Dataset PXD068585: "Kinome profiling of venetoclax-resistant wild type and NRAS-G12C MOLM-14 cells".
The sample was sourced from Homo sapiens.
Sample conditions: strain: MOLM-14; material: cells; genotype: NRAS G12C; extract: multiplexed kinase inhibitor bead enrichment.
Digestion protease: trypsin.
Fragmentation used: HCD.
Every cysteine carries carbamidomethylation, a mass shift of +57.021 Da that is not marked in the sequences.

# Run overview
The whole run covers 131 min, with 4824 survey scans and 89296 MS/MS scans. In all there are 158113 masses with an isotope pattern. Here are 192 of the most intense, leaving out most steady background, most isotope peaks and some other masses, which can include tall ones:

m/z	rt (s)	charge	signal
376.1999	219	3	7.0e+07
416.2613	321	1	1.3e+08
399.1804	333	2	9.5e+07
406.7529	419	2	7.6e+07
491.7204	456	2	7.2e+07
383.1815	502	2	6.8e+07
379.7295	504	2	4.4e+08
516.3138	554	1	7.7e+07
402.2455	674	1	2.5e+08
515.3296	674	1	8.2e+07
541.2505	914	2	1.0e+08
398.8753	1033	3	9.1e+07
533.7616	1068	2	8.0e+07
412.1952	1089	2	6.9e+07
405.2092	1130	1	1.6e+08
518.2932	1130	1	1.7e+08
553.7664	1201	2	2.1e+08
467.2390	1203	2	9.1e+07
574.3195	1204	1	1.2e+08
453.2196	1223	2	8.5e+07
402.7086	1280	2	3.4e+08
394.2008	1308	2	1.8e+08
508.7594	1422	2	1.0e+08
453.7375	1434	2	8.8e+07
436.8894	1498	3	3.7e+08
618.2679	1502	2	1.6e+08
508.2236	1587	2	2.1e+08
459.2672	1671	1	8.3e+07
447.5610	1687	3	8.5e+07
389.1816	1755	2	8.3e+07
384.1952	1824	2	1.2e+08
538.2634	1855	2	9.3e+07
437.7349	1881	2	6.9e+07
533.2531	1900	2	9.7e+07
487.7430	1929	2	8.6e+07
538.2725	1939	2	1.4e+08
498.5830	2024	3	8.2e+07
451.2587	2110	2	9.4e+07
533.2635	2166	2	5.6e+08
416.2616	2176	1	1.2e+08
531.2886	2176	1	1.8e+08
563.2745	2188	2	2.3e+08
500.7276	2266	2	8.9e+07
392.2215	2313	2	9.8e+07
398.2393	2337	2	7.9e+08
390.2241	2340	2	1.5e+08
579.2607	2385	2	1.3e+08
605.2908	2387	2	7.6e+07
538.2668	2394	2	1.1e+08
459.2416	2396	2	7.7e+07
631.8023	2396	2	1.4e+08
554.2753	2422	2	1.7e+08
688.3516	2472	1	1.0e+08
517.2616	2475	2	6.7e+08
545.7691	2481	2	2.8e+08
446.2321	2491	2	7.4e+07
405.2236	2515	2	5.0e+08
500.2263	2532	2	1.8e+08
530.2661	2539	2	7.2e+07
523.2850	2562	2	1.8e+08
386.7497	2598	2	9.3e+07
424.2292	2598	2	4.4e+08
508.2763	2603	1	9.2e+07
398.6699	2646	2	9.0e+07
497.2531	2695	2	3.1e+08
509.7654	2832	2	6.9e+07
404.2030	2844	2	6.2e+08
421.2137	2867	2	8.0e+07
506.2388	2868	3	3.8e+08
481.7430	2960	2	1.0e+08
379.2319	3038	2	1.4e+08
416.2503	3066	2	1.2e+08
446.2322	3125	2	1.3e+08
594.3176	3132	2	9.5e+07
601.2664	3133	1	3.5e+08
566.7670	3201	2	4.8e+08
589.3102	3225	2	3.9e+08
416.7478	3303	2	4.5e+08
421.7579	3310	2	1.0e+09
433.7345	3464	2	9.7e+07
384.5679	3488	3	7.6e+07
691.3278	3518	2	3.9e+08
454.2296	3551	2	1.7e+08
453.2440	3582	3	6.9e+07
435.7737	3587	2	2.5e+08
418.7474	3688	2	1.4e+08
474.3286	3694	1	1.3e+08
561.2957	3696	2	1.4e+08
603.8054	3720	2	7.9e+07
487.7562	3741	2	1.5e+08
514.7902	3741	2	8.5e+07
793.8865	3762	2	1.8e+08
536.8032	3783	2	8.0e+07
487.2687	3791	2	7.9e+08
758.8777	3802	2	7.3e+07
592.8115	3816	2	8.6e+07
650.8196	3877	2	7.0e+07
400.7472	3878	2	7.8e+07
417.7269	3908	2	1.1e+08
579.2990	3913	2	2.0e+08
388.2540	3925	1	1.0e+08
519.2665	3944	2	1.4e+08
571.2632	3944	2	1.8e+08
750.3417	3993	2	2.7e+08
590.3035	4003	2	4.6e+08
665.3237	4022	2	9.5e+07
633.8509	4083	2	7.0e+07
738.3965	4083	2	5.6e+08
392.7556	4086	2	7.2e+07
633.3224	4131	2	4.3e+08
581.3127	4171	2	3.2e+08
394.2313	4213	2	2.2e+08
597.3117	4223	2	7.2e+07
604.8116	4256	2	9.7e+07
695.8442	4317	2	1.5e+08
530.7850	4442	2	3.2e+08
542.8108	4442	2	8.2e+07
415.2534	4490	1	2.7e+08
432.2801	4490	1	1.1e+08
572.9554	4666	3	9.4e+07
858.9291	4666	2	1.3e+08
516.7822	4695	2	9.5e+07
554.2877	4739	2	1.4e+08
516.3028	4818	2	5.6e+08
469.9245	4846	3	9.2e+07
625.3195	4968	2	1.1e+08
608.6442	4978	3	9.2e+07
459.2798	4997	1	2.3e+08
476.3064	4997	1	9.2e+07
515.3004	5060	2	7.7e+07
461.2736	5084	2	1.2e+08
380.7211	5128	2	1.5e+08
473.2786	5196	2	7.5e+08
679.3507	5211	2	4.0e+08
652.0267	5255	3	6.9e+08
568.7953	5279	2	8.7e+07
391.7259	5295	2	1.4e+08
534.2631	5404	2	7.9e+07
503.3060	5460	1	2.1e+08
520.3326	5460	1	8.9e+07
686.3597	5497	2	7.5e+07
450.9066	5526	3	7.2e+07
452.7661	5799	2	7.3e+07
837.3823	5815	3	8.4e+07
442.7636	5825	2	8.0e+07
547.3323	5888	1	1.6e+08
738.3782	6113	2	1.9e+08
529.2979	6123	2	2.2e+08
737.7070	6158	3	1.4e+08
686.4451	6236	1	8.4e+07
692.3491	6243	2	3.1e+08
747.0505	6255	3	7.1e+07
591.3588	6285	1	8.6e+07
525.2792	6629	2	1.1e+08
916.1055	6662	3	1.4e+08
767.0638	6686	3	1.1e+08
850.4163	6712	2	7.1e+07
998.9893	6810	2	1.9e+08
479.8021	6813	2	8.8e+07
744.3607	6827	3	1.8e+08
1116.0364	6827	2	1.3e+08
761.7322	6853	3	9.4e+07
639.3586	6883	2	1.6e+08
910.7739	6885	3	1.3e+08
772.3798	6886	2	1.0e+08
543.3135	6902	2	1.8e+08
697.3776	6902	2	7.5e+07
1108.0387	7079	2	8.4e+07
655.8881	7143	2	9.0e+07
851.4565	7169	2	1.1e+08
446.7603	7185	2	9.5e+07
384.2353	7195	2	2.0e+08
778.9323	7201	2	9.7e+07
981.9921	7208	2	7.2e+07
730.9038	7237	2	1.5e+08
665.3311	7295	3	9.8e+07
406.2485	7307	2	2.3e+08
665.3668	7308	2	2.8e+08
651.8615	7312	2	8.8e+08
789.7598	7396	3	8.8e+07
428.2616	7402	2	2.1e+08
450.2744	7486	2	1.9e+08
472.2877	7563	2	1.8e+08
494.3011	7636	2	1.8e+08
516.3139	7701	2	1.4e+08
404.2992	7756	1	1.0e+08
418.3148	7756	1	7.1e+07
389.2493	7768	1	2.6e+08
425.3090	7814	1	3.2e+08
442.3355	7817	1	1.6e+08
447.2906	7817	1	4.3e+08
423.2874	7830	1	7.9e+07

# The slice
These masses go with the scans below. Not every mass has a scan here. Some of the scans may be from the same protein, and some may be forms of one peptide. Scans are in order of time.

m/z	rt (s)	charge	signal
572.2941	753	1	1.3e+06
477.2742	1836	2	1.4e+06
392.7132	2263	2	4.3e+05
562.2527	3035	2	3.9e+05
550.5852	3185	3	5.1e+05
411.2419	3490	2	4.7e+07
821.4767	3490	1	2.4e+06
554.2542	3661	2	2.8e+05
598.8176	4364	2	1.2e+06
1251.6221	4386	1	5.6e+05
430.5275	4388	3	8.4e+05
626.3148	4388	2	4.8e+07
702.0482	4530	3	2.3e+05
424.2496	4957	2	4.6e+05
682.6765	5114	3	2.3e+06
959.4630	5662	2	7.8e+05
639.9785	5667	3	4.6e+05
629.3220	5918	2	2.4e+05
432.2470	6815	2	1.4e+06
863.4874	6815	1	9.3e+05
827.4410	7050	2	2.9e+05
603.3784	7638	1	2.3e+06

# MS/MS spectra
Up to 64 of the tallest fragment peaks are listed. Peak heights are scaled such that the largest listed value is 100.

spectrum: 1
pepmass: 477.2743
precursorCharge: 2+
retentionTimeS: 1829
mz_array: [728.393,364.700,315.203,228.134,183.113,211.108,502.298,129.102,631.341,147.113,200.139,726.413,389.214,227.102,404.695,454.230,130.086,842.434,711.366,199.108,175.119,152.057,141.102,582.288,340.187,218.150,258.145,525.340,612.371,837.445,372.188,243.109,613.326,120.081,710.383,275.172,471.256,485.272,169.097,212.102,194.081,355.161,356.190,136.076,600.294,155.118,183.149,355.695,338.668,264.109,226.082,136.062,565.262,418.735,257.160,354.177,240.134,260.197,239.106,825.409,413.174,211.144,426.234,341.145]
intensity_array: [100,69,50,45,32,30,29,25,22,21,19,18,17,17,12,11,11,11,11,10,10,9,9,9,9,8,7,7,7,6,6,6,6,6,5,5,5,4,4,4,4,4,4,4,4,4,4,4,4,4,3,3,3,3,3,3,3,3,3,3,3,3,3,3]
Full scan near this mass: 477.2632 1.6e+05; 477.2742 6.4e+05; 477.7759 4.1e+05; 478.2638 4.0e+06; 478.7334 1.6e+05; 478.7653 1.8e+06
Annotation: 129.102 y1-H2O, 130.086 y1-NH3, 147.113 y1, 200.139 a2, 211.108 b2-NH3, 218.150 y2, 228.134 b2, 315.203 y3, 418.735 y8-H2O^2, 525.340 y5, 612.371 y6, 726.413 y7, 837.445 y8-NH3
Call: VQNSPIPAK 0.99

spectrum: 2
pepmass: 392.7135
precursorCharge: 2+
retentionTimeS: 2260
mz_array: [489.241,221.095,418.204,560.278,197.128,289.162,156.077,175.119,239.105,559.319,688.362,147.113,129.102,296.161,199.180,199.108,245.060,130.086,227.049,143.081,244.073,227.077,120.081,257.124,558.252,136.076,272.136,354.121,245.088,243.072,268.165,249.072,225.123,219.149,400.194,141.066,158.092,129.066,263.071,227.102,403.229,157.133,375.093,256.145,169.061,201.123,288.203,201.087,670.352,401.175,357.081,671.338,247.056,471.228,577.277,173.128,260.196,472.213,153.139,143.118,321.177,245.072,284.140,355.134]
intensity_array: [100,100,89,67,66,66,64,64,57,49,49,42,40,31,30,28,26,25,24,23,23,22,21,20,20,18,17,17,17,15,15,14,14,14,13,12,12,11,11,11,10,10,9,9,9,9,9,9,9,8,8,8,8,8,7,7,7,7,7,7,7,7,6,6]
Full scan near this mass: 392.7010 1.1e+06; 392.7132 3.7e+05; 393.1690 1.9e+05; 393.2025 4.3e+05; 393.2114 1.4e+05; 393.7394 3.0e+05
Annotation: 156.077 y1, 199.180 a2, 257.124 y2, 558.252 y5, 671.338 y6
Call: ILSDVTH 0.80

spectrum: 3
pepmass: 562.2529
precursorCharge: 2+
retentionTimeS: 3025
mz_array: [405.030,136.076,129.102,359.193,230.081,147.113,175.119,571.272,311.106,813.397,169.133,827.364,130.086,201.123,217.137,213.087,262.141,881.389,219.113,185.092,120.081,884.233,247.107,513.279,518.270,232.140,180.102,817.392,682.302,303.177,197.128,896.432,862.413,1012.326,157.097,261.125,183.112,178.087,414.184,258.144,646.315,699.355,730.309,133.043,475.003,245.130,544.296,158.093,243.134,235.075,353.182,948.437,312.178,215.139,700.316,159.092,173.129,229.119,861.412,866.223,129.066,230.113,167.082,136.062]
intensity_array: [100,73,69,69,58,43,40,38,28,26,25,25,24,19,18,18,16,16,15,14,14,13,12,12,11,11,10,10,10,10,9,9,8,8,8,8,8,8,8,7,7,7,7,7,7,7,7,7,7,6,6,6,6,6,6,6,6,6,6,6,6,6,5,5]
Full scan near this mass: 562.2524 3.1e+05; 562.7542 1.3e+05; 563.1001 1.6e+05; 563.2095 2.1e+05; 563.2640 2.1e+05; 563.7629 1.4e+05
Annotation: 129.102 y1-H2O, 130.086 y1-NH3, 136.076 Y immonium, 147.113 y1, 247.107 b2-CH4SO, 262.141 y2, 311.106 b2, 359.193 y3, 571.272 y5, 682.302 y6-H2O, 700.316 y6, 813.397 y7, 896.432 y8-CH4SO
Call: YM[+15.9949]LEPDPDK 0.99

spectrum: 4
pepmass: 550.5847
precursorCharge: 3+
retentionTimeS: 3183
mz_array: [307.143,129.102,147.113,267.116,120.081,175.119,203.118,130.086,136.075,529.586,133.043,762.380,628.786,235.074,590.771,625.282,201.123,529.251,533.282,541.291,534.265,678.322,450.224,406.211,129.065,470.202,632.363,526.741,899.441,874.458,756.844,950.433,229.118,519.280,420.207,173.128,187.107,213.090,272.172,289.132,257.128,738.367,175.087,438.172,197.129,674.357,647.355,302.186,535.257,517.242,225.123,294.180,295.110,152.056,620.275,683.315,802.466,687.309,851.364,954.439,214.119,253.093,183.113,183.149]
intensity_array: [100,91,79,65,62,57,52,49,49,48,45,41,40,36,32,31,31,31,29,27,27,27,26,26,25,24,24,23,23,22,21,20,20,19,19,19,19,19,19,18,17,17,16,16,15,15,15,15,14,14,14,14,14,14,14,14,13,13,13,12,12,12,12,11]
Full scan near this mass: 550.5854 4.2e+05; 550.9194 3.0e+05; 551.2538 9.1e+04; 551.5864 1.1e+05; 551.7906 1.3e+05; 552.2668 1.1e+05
Annotation: 120.081 F immonium, 129.102 y1-H2O, 130.086 y1-NH3, 133.043 C(cam) immonium, 147.113 y1, 267.116 a2, 289.132 y2-H2O, 295.110 b2, 307.143 y2, 406.211 y3, 450.224 y7^2, 517.242 y4-NH3, 529.251 precursor-CH4SO^3, 529.586 precursor-CH4SO^3+i, 534.265 y4, 620.275 y10-NH3^2, 628.786 y10^2, 647.355 y5, 678.322 y11^2, 687.309 b6-CH4SO, 762.380 y6, 899.441 y7
Call: M[+15.9949]FVNNEHDLQVCK 0.99

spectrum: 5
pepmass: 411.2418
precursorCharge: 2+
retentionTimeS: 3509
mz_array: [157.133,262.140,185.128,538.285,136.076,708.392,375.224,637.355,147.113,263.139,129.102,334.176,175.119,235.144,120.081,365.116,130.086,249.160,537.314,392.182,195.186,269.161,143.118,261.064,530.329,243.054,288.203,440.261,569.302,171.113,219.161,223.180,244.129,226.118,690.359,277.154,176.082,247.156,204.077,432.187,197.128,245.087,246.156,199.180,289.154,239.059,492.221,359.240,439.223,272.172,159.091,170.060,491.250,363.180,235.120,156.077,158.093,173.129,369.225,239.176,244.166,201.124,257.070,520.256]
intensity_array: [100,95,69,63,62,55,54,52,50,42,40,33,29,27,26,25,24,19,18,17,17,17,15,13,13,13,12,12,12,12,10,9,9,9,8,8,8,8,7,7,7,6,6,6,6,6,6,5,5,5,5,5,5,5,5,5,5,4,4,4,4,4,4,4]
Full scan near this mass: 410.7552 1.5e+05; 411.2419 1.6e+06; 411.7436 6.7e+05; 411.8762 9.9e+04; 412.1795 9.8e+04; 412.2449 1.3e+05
Annotation: 129.102 y1-H2O, 130.086 y1-NH3, 136.076 Y immonium, 143.118 internal AV-CO, 147.113 y1, 157.133 a2, 171.113 internal AV, 185.128 b2, 235.144 internal VY-CO, 244.129 y2-H2O, 249.160 internal YI-CO, 262.140 y2, 263.139 internal VY, 277.154 internal YI, 334.176 internal AVY, 375.224 y3, 392.182 internal YID, 491.250 internal VYID, 538.285 y4, 637.355 y5, 708.392 y6
Call: LAVYIDK 0.99

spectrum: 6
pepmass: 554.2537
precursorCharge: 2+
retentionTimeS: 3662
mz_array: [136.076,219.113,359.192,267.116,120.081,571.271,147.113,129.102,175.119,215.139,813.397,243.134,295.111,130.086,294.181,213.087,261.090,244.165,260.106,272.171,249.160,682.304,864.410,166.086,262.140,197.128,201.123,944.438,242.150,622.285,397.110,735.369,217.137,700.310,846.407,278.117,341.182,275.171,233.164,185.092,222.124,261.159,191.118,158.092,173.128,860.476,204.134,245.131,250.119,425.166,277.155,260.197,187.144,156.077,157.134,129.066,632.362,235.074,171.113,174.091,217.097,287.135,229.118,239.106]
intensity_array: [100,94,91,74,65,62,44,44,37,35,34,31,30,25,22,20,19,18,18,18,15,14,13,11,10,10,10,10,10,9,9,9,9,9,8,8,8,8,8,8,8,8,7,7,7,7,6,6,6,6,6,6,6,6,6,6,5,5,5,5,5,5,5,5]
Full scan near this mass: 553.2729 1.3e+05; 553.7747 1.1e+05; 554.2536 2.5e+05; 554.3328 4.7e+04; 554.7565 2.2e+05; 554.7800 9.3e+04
Against scan 3, the neutral mass is about 16.00 Da lighter. Recurring here: scan 3's y1, y2, y3, y5, y6 and y7. Moved by the same mass: scan 3's b2 to 295.111.
Annotation: 129.102 y1-H2O, 130.086 y1-NH3, 136.076 Y immonium, 147.113 y1, 185.092 internal PD-CO, 213.087 internal PD, 215.139 internal LE-CO, 217.137 internal ML-CO, 243.134 internal LE, 245.131 internal ML, 262.140 y2, 267.116 a2, 295.111 b2, 341.182 y3-H2O, 359.192 y3, 425.166 internal PDPD, 571.271 y5, 682.304 y6-H2O, 700.310 y6, 813.397 y7, 944.438 y8
Call: YMLEPDPDK 0.99

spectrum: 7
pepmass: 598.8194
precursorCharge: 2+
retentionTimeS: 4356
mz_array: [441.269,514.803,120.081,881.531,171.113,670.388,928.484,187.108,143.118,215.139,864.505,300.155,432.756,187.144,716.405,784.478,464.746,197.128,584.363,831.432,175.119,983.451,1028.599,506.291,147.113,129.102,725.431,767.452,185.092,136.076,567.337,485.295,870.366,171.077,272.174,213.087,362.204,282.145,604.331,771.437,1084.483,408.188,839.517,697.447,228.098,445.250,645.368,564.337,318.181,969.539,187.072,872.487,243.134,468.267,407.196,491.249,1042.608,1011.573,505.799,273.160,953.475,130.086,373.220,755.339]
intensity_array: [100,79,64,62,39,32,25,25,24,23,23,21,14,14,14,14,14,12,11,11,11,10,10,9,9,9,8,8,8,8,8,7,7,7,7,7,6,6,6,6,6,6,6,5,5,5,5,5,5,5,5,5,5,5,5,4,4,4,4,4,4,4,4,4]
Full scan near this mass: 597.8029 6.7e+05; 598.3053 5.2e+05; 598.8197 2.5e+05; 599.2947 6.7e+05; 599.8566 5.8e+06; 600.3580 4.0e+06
Annotation: 171.077 b2, 175.119 y1, 228.098 b3, 373.220 y3, 408.188 b5-H2O, 670.388 y6, 771.437 y7, 872.487 y8, 969.539 y9
Call: [+42.0106]-AGGPTTPLSPTR 0.35

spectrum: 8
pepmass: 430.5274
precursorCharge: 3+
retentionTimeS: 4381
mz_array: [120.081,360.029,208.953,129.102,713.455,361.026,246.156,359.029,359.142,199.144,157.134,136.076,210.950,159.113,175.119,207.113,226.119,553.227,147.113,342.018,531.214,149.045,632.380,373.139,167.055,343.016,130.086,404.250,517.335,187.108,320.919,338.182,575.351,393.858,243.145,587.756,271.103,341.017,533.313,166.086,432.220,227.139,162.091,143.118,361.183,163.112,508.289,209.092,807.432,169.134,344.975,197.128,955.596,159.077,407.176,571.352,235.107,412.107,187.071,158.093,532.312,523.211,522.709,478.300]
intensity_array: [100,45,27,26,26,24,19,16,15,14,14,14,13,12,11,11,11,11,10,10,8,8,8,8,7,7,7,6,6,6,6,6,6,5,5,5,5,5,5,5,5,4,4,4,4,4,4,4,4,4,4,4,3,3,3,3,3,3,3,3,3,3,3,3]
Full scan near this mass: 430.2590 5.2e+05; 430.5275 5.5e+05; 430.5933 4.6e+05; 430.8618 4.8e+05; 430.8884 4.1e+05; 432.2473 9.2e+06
Annotation: 136.076 Y immonium, 157.134 a2, 158.093 y1-NH3, 175.119 y1, 246.156 y2, 361.183 y3, 407.176 y7^2, 432.220 y4, 553.227 y9^2
Call: ALYETELADAR with a calcium ion in place of two protons (+37.947 Da); the site is not settled 0.40

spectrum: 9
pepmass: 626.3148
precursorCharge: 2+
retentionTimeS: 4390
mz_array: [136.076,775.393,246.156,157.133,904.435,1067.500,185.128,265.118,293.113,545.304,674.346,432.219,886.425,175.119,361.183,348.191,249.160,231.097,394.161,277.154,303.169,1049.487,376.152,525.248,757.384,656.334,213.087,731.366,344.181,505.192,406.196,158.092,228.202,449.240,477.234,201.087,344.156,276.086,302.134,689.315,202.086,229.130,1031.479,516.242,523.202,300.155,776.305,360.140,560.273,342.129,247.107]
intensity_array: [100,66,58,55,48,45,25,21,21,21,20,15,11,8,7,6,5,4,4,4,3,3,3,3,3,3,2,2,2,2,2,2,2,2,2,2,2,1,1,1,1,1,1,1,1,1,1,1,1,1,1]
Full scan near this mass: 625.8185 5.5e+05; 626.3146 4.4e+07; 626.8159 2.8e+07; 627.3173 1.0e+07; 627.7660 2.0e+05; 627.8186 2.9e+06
Annotation: 136.076 Y immonium, 157.133 a2, 158.092 y1-NH3, 175.119 y1, 185.128 b2, 213.087 internal ET-H2O, 229.130 y2-NH3, 231.097 internal ET, 246.156 y2, 249.160 internal LY-CO, 265.118 internal YE-CO, 277.154 internal LY, 293.113 internal YE, 300.155 internal LAD, 342.129 internal ETE-H2O, 344.156 y3-NH3, 344.181 internal TEL, 348.191 b3, 360.140 internal ETE, 361.183 y3, 376.152 internal YET-H2O, 394.161 internal YET, 406.196 internal LYE, 432.219 y4, 449.240 a4, 477.234 b4, 523.202 internal YETE, 525.248 y9-H2O^2, 545.304 y5, 560.273 b5-H2O, 656.334 y6-H2O, 674.346 y6, 689.315 b6-H2O, 757.384 y7-H2O, 775.393 y7, 886.425 y8-H2O, 904.435 y8, 1049.487 y9-H2O, 1067.500 y9
Call: ALYETELADAR 0.99

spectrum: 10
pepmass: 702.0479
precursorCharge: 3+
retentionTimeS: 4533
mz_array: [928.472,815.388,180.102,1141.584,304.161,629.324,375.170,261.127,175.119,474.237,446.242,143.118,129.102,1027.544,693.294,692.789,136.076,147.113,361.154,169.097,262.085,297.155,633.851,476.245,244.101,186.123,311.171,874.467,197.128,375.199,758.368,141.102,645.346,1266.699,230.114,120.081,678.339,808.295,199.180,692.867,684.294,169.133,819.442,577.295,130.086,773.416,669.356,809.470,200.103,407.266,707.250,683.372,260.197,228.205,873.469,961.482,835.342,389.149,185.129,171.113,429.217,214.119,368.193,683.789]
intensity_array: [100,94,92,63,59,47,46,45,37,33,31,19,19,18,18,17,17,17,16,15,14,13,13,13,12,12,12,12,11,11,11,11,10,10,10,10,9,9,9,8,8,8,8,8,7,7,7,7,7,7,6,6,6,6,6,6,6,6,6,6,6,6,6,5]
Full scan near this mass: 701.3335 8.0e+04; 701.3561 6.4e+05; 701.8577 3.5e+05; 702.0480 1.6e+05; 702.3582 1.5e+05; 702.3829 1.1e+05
Annotation: 120.081 F immonium, 129.102 y1-H2O, 130.086 y1-NH3, 143.118 a2, 147.113 y1, 171.113 b2, 260.197 y2, 407.266 y3, 633.851 y10^2, 645.346 y17^3, 819.442 y14^2, 874.467 y15-H2O^2, 1266.699 y10
Call: GLPAQAQATPQHQQQLFLK 0.90

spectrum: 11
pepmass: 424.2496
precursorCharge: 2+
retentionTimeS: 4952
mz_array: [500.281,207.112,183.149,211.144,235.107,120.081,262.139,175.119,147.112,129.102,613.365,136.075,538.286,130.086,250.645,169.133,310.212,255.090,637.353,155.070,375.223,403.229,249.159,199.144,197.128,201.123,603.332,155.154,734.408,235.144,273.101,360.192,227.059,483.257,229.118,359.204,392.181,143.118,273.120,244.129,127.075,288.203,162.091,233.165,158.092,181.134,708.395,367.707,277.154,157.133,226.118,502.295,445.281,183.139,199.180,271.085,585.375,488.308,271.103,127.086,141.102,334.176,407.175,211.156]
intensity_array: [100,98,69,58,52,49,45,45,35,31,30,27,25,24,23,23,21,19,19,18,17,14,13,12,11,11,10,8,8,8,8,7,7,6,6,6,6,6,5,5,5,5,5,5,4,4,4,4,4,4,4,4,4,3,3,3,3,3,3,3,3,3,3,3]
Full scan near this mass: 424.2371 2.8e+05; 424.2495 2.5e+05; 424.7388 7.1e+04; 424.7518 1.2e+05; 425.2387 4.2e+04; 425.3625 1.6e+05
Against scan 5, the neutral mass is about 26.02 Da heavier. Recurring here: that scan's y1, y2, y3, y4, y5 and y6. Shifted by that mass: that scan's b2 to 211.144.
Annotation: 129.102 y1-H2O, 130.086 y1-NH3, 136.075 Y immonium, 147.112 y1, 183.149 a2, 211.144 b2, 244.129 y2-H2O, 262.139 y2, 310.212 b3, 334.176 internal AVY, 375.223 y3, 392.181 internal YID, 538.286 y4, 637.353 y5, 708.395 y6
Call: [+26.0157]-LAVYIDK 0.85

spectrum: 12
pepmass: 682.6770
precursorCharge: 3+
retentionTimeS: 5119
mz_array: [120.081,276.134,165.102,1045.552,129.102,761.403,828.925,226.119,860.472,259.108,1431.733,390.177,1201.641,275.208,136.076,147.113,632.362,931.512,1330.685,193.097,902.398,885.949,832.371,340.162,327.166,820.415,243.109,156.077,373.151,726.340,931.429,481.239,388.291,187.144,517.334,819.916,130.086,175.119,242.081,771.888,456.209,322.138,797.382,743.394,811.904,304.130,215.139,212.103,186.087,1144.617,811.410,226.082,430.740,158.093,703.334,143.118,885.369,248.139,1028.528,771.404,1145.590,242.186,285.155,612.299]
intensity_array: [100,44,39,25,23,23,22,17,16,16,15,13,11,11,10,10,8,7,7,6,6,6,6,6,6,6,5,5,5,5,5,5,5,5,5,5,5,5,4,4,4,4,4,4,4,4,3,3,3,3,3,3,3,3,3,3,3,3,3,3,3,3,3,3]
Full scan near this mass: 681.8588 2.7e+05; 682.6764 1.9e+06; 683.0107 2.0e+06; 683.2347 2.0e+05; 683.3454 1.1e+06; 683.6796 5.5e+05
Annotation: 120.081 F immonium, 129.102 y1-H2O, 130.086 y1-NH3, 147.113 y1, 158.093 internal NA-CO, 186.087 internal NA, 212.103 internal NP, 226.119 internal PQ, 242.186 internal IK, 243.109 internal QN, 248.139 a2, 259.108 b2-NH3, 275.208 y2, 276.134 b2, 285.155 internal VNA, 327.166 internal PQT, 340.162 internal QNP, 373.151 b3-NH3, 388.291 y3, 390.177 b3, 430.740 y7^2, 456.209 internal PQTE, 517.334 y4, 612.299 internal PQTEGV, 632.362 y5, 743.394 y6-H2O, 761.403 y6, 771.888 y14-NH3^2, 819.916 y15-H2O^2, 820.415 y15-NH3^2, 828.925 y15^2, 860.472 y7, 885.369 b8-NH3, 885.949 y16^2, 902.398 b8, 931.512 y8, 1028.528 y9-NH3, 1045.552 y9, 1144.617 y10, 1201.641 y11, 1330.685 y12, 1431.733 y13
Call: FQNPQTEGVNAVEDEIKK 0.99

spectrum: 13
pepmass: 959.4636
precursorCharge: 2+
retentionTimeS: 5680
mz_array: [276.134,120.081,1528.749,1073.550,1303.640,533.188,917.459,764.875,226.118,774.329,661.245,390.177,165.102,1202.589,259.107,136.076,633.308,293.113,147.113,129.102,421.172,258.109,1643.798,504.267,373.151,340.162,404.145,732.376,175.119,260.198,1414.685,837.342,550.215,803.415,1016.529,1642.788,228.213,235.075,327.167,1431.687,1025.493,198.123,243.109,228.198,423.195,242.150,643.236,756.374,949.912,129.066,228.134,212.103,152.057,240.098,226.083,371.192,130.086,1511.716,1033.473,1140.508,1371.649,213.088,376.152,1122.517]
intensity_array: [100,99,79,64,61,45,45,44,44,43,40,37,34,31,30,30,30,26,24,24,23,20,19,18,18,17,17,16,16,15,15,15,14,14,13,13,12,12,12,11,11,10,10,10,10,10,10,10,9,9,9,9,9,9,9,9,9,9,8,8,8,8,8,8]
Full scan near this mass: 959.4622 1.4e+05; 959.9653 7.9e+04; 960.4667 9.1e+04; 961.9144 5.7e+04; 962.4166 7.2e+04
Against scan 12, this peptide measures about 128.10 Da lighter. The peaks in common include that scan's b2, b3 and y1. Moved by the same mass: that scan's y3 to 260.198 (y2 here), y5 to 504.267 (y4 here), y6 to 633.308 (y5 here), y7 to 732.376 (y6 here), y8 to 803.415 (y7 here).
Annotation: 120.081 F immonium, 129.102 y1-H2O, 130.086 y1-NH3, 147.113 y1, 198.123 internal PQ-CO, 212.103 internal NP, 226.118 internal PQ, 243.109 internal QN, 259.107 b2-NH3, 260.198 y2, 276.134 b2, 327.167 internal PQT, 340.162 internal QNP, 373.151 b3-NH3, 390.177 b3, 504.267 y4, 633.308 y5, 732.376 y6, 764.875 y14^2, 803.415 y7, 917.459 y8, 1016.529 y9, 1073.550 y10, 1202.589 y11, 1303.640 y12, 1431.687 y13, 1511.716 y14-NH3, 1528.749 y14, 1642.788 y15, 1643.798 y15+i
Call: FQNPQTEGVNAVEDEIK 0.99

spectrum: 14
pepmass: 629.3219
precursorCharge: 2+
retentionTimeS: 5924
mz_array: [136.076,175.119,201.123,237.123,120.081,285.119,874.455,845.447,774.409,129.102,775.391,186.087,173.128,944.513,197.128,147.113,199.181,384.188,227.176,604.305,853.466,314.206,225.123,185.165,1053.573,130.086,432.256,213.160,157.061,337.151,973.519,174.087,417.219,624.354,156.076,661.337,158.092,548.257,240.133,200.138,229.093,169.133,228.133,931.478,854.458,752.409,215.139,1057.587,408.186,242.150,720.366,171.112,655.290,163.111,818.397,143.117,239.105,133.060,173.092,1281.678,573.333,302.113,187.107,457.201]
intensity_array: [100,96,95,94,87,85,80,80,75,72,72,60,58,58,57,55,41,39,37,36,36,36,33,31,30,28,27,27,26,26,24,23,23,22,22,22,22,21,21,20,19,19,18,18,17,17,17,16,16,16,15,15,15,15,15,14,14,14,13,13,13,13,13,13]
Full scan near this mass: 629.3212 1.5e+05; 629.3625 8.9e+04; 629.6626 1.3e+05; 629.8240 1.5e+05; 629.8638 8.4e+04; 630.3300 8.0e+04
Annotation: 157.061 b2, 158.092 y1-NH3, 175.119 y1, 285.119 b3, 384.188 b4, 417.219 y3, 548.257 y4, 661.337 y5, 775.391 y6, 874.455 y7, 973.519 y8
Call: [+42.0106]-GGQVVNLMNQR 0.90

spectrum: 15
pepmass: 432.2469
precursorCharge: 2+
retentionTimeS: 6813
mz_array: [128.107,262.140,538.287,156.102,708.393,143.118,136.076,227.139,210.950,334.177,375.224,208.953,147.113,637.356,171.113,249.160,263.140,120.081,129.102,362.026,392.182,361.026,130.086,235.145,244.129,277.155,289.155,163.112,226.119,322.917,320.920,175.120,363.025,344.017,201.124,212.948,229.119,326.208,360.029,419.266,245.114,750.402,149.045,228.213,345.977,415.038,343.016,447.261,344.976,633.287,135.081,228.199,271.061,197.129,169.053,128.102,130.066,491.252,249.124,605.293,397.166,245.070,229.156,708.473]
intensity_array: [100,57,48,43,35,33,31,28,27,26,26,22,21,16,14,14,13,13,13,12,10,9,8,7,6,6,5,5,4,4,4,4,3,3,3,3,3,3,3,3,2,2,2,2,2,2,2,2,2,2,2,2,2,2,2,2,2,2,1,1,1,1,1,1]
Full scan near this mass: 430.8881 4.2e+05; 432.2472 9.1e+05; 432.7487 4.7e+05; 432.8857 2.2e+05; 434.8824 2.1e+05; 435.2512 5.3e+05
Relative to scan 5, this peptide measures about 42.01 Da heavier. The peaks in common include that scan's y1, y2, y3, y4, y5 and y6. Moved by the same mass: that scan's b2 to 227.139.
Annotation: 128.107 a1, 129.102 y1-H2O, 130.086 y1-NH3, 136.076 Y immonium, 143.118 internal AV-CO, 147.113 y1, 156.102 b1, 171.113 internal AV, 201.124 internal ID-CO, 227.139 b2, 229.119 internal ID, 235.145 internal VY-CO, 244.129 y2-H2O, 245.114 y2-NH3, 249.160 internal YI-CO, 262.140 y2, 263.140 internal VY, 277.155 internal YI, 326.208 b3, 334.177 internal AVY, 375.224 y3, 392.182 internal YID, 447.261 internal AVYI, 491.252 internal VYID, 538.287 y4, 637.356 y5, 708.393 y6
Call: [+42.0106]-LAVYIDK 0.90

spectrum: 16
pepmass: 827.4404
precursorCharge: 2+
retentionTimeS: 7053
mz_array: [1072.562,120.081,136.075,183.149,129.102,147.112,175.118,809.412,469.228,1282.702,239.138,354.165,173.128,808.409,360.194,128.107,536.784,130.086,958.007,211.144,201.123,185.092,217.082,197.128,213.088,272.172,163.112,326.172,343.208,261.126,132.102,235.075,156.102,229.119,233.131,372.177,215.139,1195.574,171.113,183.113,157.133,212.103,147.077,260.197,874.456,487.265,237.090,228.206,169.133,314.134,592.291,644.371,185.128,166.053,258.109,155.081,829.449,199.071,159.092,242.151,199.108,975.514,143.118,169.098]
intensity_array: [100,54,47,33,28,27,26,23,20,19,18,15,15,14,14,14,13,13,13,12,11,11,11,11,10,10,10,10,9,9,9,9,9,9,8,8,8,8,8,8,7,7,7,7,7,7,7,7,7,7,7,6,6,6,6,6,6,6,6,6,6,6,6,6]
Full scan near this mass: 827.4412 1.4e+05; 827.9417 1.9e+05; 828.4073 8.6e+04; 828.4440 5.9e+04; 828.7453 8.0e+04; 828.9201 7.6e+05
Annotation: 128.107 a1, 156.102 b1, 175.118 y1, 239.138 b2-H2O, 272.172 y2, 314.134 internal TDP, 326.172 internal DPI, 343.208 y3, 354.165 b3-H2O, 372.177 b3, 469.228 b4, 536.784 y10^2, 644.371 y6, 874.456 y8, 975.514 y9, 1072.562 y10, 1282.702 y12
Call: [+42.0106]-LTDPIPTTETSIAPR 0.85

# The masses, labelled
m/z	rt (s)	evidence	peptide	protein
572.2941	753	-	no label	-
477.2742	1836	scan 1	VQNSPIPAK	AAK1
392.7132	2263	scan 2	ILSDVTH (uncertain)	AAK1, if the peptide is right
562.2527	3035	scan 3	YM[+15.9949]LEPDPDK	AAK1
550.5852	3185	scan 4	M[+15.9949]FVNNEHDLQVCK	AAK1
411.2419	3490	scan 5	LAVYIDK	LMNB1
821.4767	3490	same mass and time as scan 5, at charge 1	LAVYIDK	LMNB1
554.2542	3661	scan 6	YMLEPDPDK	AAK1
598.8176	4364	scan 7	[+42.0106]-AGGPTTPLSPTR (only a guess)	LMNB1, if the peptide is right
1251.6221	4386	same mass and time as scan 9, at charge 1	ALYETELADAR	LMNB1
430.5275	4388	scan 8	ALYETELADAR, carrying a calcium ion in place of two protons (+37.947 Da) at an undetermined site (only a guess)	LMNB1, if the peptide is right
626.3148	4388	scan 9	ALYETELADAR	LMNB1
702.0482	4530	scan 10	GLPAQAQATPQHQQQLFLK	AAK1
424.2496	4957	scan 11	[+26.0157]-LAVYIDK	LMNB1
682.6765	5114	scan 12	FQNPQTEGVNAVEDEIKK	AAK1
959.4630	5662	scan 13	FQNPQTEGVNAVEDEIK	AAK1
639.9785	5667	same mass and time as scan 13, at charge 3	FQNPQTEGVNAVEDEIK	AAK1
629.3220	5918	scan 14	[+42.0106]-GGQVVNLMNQR	AAK1
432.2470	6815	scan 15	[+42.0106]-LAVYIDK	LMNB1
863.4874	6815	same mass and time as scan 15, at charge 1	[+42.0106]-LAVYIDK	LMNB1
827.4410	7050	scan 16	[+42.0106]-LTDPIPTTETSIAPR	AAK1
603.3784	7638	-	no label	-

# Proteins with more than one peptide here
- Scans 1, 3, 4, 6, 10, 12, 13, 14 and 16: 8 peptides of AP2-associated protein kinase 1 (AAK1, Q2M2I8). These scans cover residues 76-88, 131-141, 202-219, 292-300, 324-332, 353-367 and 452-470 of its 961 residues. Scan 2 may belong here too.
- Scans 5, 9, 11 and 15: 2 peptides of Lamin-B1 (LMNB1, P20700). These scans cover residues 43-49 and 80-90 of its 586 residues. Scans 7 and 8 may belong here too.